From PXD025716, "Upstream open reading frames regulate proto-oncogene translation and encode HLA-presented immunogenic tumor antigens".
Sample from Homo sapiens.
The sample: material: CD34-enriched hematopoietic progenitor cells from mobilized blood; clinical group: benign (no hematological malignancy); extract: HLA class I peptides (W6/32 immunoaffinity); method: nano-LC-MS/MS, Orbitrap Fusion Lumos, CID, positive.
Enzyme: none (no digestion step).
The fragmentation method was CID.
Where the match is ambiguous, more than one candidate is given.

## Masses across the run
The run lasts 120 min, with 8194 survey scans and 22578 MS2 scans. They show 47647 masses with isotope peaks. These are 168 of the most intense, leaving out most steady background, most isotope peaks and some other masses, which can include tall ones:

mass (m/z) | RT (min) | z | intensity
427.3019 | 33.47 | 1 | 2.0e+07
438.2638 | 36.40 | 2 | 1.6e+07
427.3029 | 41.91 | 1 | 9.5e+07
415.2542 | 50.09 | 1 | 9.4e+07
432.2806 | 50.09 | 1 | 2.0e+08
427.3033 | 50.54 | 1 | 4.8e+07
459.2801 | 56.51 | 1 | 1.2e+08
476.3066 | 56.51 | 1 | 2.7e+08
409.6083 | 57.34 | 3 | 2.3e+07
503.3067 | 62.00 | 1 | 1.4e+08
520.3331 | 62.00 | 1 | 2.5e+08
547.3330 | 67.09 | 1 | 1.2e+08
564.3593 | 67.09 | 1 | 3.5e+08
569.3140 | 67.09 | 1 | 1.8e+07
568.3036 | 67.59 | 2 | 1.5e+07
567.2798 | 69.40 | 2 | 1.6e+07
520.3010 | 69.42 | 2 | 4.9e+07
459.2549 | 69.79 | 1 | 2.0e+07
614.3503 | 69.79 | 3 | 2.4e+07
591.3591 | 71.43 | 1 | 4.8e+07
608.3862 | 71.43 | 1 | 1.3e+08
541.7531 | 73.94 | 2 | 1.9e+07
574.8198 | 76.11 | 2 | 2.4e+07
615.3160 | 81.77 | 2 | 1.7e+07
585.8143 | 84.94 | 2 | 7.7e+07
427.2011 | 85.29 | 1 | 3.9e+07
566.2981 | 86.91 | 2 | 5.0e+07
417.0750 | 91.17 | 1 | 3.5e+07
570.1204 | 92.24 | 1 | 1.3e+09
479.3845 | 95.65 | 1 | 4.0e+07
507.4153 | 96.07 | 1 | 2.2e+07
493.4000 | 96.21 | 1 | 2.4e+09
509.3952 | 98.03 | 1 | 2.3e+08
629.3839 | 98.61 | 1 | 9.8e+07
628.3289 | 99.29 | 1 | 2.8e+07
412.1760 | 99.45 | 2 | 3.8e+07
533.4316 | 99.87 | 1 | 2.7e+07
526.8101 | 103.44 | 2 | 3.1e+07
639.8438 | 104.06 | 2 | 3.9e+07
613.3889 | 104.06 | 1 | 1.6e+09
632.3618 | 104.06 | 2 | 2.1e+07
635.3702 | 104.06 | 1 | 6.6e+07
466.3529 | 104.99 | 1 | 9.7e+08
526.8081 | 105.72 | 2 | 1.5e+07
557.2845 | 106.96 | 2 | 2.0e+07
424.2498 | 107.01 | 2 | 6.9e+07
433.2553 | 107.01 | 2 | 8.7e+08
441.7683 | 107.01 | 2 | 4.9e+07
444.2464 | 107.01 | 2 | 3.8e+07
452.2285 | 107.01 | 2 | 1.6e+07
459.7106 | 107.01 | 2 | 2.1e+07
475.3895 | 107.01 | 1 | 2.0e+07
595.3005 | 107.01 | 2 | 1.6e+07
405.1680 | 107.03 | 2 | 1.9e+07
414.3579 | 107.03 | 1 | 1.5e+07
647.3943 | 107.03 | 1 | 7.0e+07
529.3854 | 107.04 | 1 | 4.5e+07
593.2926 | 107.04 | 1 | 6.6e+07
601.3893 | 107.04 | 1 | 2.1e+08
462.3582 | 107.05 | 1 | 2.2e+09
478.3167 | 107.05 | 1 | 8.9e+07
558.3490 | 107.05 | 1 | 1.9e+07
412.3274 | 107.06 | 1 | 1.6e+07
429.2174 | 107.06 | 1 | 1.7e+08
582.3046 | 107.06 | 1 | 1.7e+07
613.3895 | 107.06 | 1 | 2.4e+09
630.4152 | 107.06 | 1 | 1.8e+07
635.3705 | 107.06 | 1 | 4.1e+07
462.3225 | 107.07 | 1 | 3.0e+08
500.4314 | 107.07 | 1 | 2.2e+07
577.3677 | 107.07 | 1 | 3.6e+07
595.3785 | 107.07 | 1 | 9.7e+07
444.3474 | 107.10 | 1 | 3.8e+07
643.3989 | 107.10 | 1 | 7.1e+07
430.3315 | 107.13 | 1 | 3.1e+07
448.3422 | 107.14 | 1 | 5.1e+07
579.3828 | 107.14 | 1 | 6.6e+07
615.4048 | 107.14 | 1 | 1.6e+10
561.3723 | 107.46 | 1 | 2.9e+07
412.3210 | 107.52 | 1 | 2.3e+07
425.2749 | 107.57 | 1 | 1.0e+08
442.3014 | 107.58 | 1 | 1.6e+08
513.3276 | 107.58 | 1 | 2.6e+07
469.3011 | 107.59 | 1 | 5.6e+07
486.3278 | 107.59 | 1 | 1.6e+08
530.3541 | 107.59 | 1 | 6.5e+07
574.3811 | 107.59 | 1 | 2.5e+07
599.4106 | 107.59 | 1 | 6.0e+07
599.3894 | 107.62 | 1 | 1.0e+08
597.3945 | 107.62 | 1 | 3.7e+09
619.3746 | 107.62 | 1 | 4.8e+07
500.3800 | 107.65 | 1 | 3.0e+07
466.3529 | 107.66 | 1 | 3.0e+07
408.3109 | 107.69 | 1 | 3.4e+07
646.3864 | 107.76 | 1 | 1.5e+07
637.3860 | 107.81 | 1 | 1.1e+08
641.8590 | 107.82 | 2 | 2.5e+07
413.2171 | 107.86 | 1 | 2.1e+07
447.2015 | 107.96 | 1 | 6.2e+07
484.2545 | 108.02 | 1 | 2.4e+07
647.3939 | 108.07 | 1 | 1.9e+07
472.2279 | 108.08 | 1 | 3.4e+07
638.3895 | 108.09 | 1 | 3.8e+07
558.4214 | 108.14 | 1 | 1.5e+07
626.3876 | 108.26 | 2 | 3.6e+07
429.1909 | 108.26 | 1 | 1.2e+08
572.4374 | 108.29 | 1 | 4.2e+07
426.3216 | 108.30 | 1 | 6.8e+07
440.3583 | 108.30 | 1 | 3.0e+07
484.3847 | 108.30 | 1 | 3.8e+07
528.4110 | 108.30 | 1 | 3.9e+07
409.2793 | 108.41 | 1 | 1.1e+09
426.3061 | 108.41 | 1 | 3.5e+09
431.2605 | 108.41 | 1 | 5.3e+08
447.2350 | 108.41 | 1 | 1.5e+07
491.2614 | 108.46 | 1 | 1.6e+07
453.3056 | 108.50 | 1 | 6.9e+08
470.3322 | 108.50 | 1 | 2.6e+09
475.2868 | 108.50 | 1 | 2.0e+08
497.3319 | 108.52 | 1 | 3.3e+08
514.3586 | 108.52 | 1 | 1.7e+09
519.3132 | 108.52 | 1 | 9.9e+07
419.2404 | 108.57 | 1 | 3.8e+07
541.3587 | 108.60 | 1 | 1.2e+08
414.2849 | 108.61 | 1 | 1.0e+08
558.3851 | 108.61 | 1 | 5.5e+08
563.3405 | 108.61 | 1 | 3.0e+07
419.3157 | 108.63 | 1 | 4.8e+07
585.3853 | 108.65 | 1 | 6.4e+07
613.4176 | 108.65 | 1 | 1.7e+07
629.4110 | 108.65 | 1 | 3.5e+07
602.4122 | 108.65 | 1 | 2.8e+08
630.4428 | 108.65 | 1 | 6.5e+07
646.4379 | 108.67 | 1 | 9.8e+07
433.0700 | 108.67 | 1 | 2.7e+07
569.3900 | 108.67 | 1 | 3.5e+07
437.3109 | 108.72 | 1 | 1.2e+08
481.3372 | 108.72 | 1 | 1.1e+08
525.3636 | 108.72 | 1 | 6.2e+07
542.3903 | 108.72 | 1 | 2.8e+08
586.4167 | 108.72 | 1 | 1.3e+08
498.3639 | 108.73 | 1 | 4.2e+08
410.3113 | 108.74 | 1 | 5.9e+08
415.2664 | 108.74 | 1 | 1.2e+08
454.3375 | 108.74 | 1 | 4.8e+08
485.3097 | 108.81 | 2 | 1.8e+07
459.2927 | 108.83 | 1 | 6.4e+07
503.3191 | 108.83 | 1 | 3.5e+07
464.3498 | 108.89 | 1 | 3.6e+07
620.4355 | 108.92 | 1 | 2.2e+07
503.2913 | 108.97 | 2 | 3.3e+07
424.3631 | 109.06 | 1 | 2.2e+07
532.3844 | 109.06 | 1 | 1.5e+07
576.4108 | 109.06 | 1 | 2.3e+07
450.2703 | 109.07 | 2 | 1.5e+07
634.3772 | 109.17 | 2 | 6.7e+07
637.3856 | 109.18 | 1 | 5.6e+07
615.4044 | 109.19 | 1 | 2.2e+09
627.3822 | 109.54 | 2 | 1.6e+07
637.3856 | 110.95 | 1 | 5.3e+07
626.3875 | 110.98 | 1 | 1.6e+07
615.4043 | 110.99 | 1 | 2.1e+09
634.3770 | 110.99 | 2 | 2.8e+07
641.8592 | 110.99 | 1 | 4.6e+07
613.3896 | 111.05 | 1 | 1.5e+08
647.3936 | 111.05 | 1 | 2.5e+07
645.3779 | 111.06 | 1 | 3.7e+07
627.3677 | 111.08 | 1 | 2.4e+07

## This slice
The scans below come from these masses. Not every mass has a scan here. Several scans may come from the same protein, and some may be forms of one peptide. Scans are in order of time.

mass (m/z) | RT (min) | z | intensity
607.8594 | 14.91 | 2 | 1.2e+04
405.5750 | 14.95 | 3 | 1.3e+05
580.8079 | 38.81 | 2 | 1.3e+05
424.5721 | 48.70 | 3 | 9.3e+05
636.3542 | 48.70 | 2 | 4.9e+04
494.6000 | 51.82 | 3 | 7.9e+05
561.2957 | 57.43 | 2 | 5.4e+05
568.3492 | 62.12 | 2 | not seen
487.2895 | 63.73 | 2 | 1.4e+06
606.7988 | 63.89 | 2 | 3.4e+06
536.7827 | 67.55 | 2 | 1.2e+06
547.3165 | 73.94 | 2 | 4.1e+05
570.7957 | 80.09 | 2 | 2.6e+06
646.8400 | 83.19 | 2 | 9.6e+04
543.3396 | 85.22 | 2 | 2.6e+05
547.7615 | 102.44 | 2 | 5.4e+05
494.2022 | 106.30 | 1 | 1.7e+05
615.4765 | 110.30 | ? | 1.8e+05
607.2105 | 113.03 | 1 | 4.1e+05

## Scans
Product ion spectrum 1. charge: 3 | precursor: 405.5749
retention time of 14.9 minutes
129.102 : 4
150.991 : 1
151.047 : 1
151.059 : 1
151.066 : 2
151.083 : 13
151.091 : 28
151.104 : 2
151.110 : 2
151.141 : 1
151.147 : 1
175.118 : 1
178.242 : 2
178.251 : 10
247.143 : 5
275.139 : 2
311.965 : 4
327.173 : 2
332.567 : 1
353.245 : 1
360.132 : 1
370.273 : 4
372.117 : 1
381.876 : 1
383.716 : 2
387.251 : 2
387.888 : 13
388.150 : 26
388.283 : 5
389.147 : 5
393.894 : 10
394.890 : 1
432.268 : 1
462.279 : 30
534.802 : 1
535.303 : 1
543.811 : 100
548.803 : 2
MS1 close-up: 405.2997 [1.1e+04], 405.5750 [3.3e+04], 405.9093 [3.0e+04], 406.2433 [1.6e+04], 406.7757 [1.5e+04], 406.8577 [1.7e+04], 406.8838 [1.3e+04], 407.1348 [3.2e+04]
Peptide call: KYIQHLTRR
How sure: firm, 98%
Protein: Eukaryotic translation initiation factor 2-alpha kinase 1 (EIF2AK1, Q9BQI3)
Interpreted peaks: 543.811 (y8^2+), 462.279 (y7^2+), 275.139 (b2-NH3), 383.716 (b6-NH3^2+), 327.173 (b5-NH3^2+), 535.303 (y8-NH3^2+), 534.802 (y8-H2O^2+), 175.118 (y1), 432.268 (y3)

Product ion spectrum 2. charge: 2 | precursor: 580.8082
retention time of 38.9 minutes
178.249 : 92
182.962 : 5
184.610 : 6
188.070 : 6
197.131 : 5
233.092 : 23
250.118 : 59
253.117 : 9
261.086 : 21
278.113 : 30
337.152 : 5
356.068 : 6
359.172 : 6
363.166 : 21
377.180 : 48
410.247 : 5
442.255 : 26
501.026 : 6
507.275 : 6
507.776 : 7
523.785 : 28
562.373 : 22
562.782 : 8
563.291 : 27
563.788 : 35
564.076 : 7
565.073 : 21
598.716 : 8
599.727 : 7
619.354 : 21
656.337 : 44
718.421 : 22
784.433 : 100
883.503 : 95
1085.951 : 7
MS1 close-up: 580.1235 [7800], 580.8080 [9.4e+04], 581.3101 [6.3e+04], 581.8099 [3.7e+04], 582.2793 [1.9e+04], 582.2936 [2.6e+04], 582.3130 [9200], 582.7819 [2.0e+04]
Peptide call: NYVKKFQSF
How sure: firm, 99%
Protein: Protein FRG1 (FRG1, Q14331)
Interpreted peaks: 784.433 (y6), 883.503 (y7), 250.118 (a2), 377.180 (b3), 656.337 (y5), 278.113 (b2), 523.785 (y8^2+), 442.255 (y7^2+), 363.166 (y3-H2O), 261.086 (b2-NH3), 253.117 (y2), 359.172 (b3-H2O)

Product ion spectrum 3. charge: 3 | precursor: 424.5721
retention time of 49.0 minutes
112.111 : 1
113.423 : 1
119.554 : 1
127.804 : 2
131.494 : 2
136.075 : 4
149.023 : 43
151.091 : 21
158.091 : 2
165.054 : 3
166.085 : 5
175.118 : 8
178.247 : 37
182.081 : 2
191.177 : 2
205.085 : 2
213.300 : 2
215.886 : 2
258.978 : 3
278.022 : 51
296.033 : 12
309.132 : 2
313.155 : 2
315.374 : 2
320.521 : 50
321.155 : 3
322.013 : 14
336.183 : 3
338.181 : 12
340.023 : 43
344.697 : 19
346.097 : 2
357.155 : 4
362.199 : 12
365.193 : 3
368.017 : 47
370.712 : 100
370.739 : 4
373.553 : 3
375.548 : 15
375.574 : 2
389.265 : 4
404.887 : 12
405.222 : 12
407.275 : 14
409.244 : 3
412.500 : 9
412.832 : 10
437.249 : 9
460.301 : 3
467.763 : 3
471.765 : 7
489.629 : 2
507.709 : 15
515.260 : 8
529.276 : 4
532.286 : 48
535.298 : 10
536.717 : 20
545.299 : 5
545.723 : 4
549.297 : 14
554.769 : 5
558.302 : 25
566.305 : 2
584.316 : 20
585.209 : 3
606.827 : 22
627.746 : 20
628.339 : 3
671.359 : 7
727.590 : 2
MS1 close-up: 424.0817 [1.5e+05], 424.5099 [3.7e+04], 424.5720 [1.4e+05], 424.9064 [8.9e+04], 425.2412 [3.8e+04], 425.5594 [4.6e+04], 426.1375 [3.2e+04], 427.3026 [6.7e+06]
Peptide call: RFLDRFVYR
How sure: firm, 99%
Protein: CCAAT/enhancer-binding protein zeta (CEBPZ, Q03701)
Interpreted peaks: 370.712 (y5^2+), 532.286 (b4), 558.302 (y8^2+), 584.316 (y4), 344.697 (b5^2+), 549.297 (b8^2+), 362.199 (y5-NH3^2+), 338.181 (y2), 437.249 (y3), 175.118 (y1), 515.260 (b4-NH3), 671.359 (b5-NH3), 389.265 (a3), 136.075 (immonium Y), 336.183 (b5-NH3^2+), 321.155 (y2-NH3), 467.763 (b7^2+), 566.305 (y4-H2O), 158.091 (y1-NH3)

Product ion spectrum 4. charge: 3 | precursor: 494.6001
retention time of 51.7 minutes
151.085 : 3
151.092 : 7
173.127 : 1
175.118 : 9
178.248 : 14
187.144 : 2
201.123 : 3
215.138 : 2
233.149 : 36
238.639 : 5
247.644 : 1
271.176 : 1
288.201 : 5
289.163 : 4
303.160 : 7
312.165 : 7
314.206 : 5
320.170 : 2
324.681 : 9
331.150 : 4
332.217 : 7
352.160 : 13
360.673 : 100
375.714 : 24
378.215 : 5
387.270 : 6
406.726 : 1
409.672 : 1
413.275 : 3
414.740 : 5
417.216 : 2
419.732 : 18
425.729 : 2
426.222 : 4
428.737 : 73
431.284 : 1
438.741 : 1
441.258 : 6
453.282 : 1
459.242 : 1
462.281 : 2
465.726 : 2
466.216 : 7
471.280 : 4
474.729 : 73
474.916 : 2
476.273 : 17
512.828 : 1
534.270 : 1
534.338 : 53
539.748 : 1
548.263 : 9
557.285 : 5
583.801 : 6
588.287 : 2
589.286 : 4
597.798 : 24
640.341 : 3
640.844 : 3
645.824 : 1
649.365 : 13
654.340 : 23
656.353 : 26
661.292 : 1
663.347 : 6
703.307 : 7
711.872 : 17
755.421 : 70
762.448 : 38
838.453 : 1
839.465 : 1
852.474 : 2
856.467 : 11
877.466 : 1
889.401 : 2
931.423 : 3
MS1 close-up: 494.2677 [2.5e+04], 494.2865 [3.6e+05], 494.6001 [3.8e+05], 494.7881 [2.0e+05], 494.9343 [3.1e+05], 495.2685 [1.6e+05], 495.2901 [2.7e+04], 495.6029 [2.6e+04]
Peptide call: RYREDLDFVLR
How sure: firm, 99%
Protein: Multidrug resistance-associated protein 1 (ABCC1, P33527)
Interpreted peaks: 360.673 (b5^2+), 474.729 (b7^2+), 534.338 (y4), 762.448 (y6), 597.798 (b9^2+), 654.340 (b10^2+), 476.273 (b3), 649.365 (y5), 352.160 (b5-NH3^2+), 548.263 (b8^2+), 175.118 (y1), 466.216 (b7-NH3^2+), 303.160 (b4^2+), 387.270 (y3), 663.347 (y10^2+), 238.639 (b3^2+), 288.201 (y2), 589.286 (b9-NH3^2+), 931.423 (b7-NH3), 417.216 (b6^2+), 465.726 (b7-H2O^2+), 320.170 (b2), 588.287 (b4-NH3), 645.824 (b10-NH3^2+), 459.242 (b3-NH3), 271.176 (y2-NH3), 539.748 (b8-NH3^2+)

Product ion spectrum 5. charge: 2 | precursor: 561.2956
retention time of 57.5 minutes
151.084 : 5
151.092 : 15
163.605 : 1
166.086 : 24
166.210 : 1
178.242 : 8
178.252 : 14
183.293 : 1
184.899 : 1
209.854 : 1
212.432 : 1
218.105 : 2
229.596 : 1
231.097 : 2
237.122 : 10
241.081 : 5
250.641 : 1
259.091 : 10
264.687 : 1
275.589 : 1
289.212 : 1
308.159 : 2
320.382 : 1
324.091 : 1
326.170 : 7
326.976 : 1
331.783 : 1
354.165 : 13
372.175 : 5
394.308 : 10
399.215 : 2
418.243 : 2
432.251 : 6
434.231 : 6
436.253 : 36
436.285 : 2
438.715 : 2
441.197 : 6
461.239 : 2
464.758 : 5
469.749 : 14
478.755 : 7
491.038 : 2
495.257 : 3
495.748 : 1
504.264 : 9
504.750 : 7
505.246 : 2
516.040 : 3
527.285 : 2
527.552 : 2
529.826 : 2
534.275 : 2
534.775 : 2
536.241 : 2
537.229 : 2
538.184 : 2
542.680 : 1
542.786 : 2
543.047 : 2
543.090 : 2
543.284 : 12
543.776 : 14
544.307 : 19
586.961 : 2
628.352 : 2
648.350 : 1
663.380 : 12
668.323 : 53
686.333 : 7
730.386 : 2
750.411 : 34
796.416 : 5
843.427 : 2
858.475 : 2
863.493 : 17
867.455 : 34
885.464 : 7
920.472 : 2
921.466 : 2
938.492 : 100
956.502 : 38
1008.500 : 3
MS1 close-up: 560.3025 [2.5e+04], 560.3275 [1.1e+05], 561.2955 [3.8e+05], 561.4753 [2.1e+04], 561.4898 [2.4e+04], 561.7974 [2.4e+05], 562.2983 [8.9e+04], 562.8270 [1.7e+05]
Peptide call: EEISNLKAAF
How sure: firm, 99%
Protein: Rho-associated protein kinase 1 (ROCK1, Q13464)
Interpreted peaks: 938.492 (b9-H2O), 668.323 (b6-H2O), 956.502 (b9), 436.253 (y4), 750.411 (y7), 867.455 (b8-H2O), 166.086 (y1), 863.493 (y8), 469.749 (b9-H2O^2+), 354.165 (b3-H2O), 663.380 (y6), 237.122 (y2), 259.091 (b2), 686.333 (b6), 478.755 (b9^2+), 885.464 (b8), 441.197 (b4-H2O), 434.231 (b8-H2O^2+), 432.251 (y8^2+), 796.416 (b7-H2O), 372.175 (b3), 241.081 (b2-H2O), 308.159 (y3), 231.097 (a2), 418.243 (y4-H2O)

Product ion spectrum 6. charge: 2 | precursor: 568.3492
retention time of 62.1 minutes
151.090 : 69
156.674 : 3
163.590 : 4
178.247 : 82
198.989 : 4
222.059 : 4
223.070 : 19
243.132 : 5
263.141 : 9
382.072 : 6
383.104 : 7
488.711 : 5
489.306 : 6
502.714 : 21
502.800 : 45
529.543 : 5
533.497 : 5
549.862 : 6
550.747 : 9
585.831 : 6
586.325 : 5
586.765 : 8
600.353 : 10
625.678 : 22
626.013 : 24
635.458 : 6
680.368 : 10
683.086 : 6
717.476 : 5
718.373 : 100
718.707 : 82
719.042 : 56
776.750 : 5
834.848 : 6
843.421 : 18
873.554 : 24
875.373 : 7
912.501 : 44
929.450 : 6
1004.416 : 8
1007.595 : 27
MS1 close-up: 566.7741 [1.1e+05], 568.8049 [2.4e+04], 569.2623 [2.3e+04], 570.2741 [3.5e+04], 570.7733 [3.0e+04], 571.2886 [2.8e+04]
Peptide call: KYLKNLLMI
How sure: good, 90%
Protein: Phospholipid-transporting ATPase IA (ATP8A1, Q9Y2Q0)
Interpreted peaks: 502.800 (b8^2+), 1007.595 (y8), 873.554 (b7), 263.141 (y2), 489.306 (y4), 586.325 (y5-NH3)

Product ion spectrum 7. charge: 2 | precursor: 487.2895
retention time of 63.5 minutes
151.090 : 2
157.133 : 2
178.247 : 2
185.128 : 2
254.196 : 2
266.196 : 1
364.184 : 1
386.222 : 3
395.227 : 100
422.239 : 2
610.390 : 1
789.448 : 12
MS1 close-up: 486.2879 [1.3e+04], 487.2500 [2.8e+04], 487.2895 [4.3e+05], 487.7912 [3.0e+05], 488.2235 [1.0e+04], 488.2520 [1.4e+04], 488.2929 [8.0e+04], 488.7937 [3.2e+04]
Peptide call: ALPSKLPTF
How sure: good, 90%
Protein: E3 ubiquitin/ISG15 ligase TRIM25 (TRIM25, Q14258)
Interpreted peaks: 395.227 (y7^2+), 789.448 (y7), 386.222 (y7-H2O^2+), 185.128 (b2), 157.133 (a2), 364.184 (y3), 610.390 (b6)

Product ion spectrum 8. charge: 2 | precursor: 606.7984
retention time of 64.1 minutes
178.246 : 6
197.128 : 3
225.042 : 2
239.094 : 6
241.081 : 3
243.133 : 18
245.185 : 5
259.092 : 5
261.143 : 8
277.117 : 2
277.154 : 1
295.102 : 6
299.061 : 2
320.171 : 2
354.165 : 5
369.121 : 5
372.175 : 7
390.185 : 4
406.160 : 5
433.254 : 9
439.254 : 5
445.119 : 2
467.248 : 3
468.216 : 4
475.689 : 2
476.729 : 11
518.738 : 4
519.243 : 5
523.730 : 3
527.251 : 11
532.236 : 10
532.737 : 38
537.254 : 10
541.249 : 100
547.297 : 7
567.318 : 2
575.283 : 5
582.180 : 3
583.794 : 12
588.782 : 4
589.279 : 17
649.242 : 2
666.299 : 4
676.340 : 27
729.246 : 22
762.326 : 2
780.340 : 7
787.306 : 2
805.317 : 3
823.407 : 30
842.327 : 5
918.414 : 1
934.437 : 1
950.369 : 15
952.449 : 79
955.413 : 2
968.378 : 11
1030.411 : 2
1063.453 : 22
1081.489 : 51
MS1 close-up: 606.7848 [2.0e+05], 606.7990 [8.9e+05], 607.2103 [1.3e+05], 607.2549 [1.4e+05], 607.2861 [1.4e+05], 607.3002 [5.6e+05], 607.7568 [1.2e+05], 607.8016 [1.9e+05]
Peptide call: RYLNEFEEL
How sure: firm, 99%
Protein: Eukaryotic translation initiation factor 2-alpha kinase 1 (EIF2AK1, Q9BQI3)
Interpreted peaks: 541.249 (b8^2+), 952.449 (b7), 1081.489 (b8), 532.737 (b8-NH3^2+), 823.407 (b6), 676.340 (b5), 243.133 (y2-H2O), 476.729 (b7^2+), 537.254 (y4), 433.254 (b3), 261.143 (y2), 547.297 (b4), 780.340 (y6), 372.175 (y3-H2O), 259.092 (internal-EE), 519.243 (y4-H2O), 406.160 (internal-EFE), 468.216 (b7-NH3^2+), 666.299 (y5), 390.185 (y3), 241.081 (internal-EE-H2O), 320.171 (b2), 277.117 (internal-EF), 762.326 (y6-H2O), 934.437 (b7-H2O), 277.154 (internal-YL)

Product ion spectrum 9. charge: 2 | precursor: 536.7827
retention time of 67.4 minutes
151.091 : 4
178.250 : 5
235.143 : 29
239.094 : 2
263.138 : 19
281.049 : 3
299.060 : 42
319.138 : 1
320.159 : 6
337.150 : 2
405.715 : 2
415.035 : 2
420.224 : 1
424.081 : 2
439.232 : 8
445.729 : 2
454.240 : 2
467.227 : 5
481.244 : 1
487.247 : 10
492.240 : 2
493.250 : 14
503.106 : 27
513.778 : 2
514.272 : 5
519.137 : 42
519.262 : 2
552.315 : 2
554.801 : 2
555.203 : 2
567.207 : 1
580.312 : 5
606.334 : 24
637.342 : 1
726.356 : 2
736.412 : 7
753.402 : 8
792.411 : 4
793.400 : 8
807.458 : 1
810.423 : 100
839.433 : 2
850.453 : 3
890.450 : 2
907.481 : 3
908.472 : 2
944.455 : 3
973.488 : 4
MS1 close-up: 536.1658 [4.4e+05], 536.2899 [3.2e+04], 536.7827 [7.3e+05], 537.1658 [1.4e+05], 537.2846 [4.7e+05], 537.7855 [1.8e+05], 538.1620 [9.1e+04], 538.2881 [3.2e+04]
Peptide call: VYGFMMLVL
How sure: firm, 99%
Protein: Transmembrane 9 superfamily member 3 (TM9SF3, Q9HD45)
Interpreted peaks: 810.423 (y7), 235.143 (a2), 606.334 (y5), 263.138 (b2), 753.402 (y6), 439.232 (a4), 320.159 (b3), 467.227 (b4), 973.488 (y8)

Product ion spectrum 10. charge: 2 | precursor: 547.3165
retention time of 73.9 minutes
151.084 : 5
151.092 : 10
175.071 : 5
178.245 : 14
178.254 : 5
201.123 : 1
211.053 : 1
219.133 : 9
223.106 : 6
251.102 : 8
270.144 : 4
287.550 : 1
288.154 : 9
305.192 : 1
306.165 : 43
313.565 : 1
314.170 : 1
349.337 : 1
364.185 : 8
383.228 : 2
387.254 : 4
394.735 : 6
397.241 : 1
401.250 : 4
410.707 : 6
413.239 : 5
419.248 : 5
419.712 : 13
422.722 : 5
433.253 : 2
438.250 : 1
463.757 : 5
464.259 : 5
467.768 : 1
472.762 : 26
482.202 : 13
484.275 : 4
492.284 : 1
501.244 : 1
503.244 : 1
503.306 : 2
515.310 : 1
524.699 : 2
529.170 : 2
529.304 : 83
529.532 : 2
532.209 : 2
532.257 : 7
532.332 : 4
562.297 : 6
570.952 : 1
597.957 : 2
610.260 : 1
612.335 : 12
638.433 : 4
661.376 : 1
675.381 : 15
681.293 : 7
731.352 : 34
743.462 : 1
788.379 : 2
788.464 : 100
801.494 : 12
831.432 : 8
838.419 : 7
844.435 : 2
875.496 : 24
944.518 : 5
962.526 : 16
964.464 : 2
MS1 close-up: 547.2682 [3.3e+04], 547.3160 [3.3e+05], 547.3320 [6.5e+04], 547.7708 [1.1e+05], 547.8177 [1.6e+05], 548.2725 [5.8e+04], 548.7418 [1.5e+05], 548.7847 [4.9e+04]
Peptide call: RYLELISSI
How sure: firm, 99%
Protein: Intraflagellar transport protein 122 homolog (IFT122, Q9HBG6)
Interpreted peaks: 788.464 (b6), 306.165 (y3), 472.762 (b8-H2O^2+), 875.496 (b7), 962.526 (b8), 675.381 (b5), 288.154 (y3-H2O), 219.133 (y2), 394.735 (b6^2+), 562.297 (b4), 419.248 (y4), 944.518 (b8-H2O), 175.071 (internal-SS), 532.332 (y5), 433.253 (b3), 661.376 (y6), 201.123 (y2-H2O), 438.250 (b7^2+)

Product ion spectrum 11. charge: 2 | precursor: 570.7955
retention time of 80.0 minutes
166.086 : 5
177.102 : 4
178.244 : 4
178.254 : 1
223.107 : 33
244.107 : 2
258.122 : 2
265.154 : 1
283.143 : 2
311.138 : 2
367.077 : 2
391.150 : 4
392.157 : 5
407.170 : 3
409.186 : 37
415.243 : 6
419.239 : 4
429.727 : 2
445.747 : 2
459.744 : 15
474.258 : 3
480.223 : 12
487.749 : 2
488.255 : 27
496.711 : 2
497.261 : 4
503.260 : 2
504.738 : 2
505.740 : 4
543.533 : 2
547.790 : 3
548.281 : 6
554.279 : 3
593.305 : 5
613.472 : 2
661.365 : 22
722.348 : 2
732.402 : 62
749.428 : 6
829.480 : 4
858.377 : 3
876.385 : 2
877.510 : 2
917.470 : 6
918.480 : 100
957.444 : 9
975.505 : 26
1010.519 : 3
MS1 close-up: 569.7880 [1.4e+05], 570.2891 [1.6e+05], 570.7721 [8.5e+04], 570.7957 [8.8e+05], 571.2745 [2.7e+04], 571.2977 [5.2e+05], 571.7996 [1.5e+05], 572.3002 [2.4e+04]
Peptide call: RYVELAWGF
How sure: firm, 99%
Protein: Protein orai-3 (ORAI3, Q9BRQ5)
Interpreted peaks: 918.480 (b7), 732.402 (b6), 409.186 (y3), 223.107 (y2), 488.255 (b8^2+), 975.505 (b8), 661.365 (b5), 459.744 (b7^2+), 480.223 (y4), 548.281 (b4), 166.086 (y1), 593.305 (y5), 419.239 (b3), 244.107 (internal-WG), 722.348 (y6), 258.122 (internal-AW)

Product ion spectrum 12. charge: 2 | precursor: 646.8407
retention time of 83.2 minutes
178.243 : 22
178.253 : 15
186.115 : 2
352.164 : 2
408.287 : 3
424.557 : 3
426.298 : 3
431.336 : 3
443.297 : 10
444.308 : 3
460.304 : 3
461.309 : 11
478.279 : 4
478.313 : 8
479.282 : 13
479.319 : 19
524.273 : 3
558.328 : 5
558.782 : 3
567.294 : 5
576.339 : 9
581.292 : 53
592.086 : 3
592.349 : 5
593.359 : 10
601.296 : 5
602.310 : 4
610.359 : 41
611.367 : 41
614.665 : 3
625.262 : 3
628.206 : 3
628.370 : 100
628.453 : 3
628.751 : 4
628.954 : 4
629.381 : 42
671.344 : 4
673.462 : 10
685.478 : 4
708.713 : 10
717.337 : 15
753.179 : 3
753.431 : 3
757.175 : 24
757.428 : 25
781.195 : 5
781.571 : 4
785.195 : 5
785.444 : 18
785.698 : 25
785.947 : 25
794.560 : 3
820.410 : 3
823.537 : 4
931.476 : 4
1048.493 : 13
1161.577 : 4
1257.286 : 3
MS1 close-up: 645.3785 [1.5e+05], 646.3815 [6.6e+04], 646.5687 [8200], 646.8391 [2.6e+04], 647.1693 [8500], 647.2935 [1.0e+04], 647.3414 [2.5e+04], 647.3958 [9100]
Peptide call: VYVTIDENNIL
How sure: good, 90%
Protein: Multidrug resistance-associated protein 1 (ABCC1, P33527)
Interpreted peaks: 717.337 (y6), 1048.493 (b9), 576.339 (b5), 558.328 (b5-H2O), 602.310 (y5), 1161.577 (b10), 931.476 (y8), 820.410 (b7)

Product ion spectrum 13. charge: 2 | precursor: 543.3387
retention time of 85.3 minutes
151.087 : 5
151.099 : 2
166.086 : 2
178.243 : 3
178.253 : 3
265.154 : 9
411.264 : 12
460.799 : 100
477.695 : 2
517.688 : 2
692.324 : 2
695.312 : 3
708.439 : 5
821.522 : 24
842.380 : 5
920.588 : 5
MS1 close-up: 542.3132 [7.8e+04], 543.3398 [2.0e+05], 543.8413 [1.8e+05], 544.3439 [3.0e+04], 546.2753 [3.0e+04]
Peptide call: RAPARRLVF
How sure: good, 90%
Protein: PDZ domain-containing protein GIPC2 (GIPC2, Q8TF65)
Interpreted peaks: 460.799 (b8^2+), 821.522 (b7), 411.264 (b7^2+), 265.154 (y2), 708.439 (b6), 920.588 (b8), 166.086 (y1)

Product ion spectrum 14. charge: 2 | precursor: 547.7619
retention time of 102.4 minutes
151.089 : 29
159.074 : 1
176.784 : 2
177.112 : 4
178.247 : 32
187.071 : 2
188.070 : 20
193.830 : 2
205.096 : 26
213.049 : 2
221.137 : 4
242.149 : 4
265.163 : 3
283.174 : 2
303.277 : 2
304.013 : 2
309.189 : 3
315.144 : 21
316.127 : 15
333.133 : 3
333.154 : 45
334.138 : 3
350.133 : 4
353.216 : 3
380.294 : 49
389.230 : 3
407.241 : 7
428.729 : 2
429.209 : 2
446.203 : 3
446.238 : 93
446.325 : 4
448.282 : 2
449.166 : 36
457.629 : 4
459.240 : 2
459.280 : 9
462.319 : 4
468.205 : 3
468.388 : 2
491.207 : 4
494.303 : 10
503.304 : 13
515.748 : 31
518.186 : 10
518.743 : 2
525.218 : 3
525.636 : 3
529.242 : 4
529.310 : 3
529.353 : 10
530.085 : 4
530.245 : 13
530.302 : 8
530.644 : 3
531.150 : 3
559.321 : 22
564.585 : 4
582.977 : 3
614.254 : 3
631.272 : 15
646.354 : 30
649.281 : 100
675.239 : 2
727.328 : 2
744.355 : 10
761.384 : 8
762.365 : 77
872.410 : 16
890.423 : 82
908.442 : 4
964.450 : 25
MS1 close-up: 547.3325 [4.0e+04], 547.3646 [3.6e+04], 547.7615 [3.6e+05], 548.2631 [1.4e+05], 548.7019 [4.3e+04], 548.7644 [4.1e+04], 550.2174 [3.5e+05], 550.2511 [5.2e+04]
Peptide call: GEFDSLLQW
How sure: firm, 99%
Protein: TNF receptor-associated factor 5 (TRAF5, O00463)
Interpreted peaks: 649.281 (b6), 446.238 (y3), 890.423 (b8), 762.365 (b7), 333.154 (y2), 449.166 (b4), 646.354 (y5), 205.096 (y1), 559.321 (y4), 315.144 (y2-H2O), 872.410 (b8-H2O), 631.272 (b6-H2O), 316.127 (b3-H2O), 518.186 (b5-H2O), 744.355 (b7-H2O), 761.384 (y6), 350.133 (internal-FDS), 908.442 (y7), 242.149 (internal-LQ), 334.138 (b3), 429.209 (y3-NH3), 187.071 (b2), 159.074 (a2)

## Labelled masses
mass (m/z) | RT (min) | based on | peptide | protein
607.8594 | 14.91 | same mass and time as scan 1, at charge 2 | KYIQHLTRR | EIF2AK1
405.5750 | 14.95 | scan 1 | KYIQHLTRR | EIF2AK1
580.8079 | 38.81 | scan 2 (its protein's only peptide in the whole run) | NYVKKFQSF | FRG1 (rests on one peptide)
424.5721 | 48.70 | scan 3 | RFLDRFVYR | CEBPZ
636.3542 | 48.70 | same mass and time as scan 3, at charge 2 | RFLDRFVYR | CEBPZ
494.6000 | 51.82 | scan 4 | RYREDLDFVLR | ABCC1
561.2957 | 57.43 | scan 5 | EEISNLKAAF | ROCK1
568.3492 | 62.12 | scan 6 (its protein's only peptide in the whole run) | KYLKNLLMI | ATP8A1 (rests on one peptide)
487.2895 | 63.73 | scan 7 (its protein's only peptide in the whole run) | ALPSKLPTF | TRIM25 (rests on one peptide)
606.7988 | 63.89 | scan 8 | RYLNEFEEL | EIF2AK1
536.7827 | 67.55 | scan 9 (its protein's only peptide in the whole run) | VYGFMMLVL | TM9SF3 (rests on one peptide)
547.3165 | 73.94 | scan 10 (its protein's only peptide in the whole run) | RYLELISSI | IFT122 (rests on one peptide)
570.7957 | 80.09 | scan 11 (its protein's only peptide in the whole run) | RYVELAWGF | ORAI3 (rests on one peptide)
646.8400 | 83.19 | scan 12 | VYVTIDENNIL | ABCC1
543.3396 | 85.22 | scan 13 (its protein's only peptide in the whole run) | RAPARRLVF | GIPC2 (rests on one peptide)
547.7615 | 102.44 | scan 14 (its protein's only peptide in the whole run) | GEFDSLLQW | TRAF5 (rests on one peptide)
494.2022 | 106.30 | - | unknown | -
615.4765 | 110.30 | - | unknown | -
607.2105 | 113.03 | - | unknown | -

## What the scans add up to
- Scans 1 and 8: 2 peptides of Eukaryotic translation initiation factor 2-alpha kinase 1 (EIF2AK1, Q9BQI3). These scans cover residues 162-170 and 558-566 of its 630 residues.
- Scans 4 and 12: 2 peptides of Multidrug resistance-associated protein 1 (ABCC1, P33527). These scans cover residues 567-577 and 1301-1311 of its 1531 residues.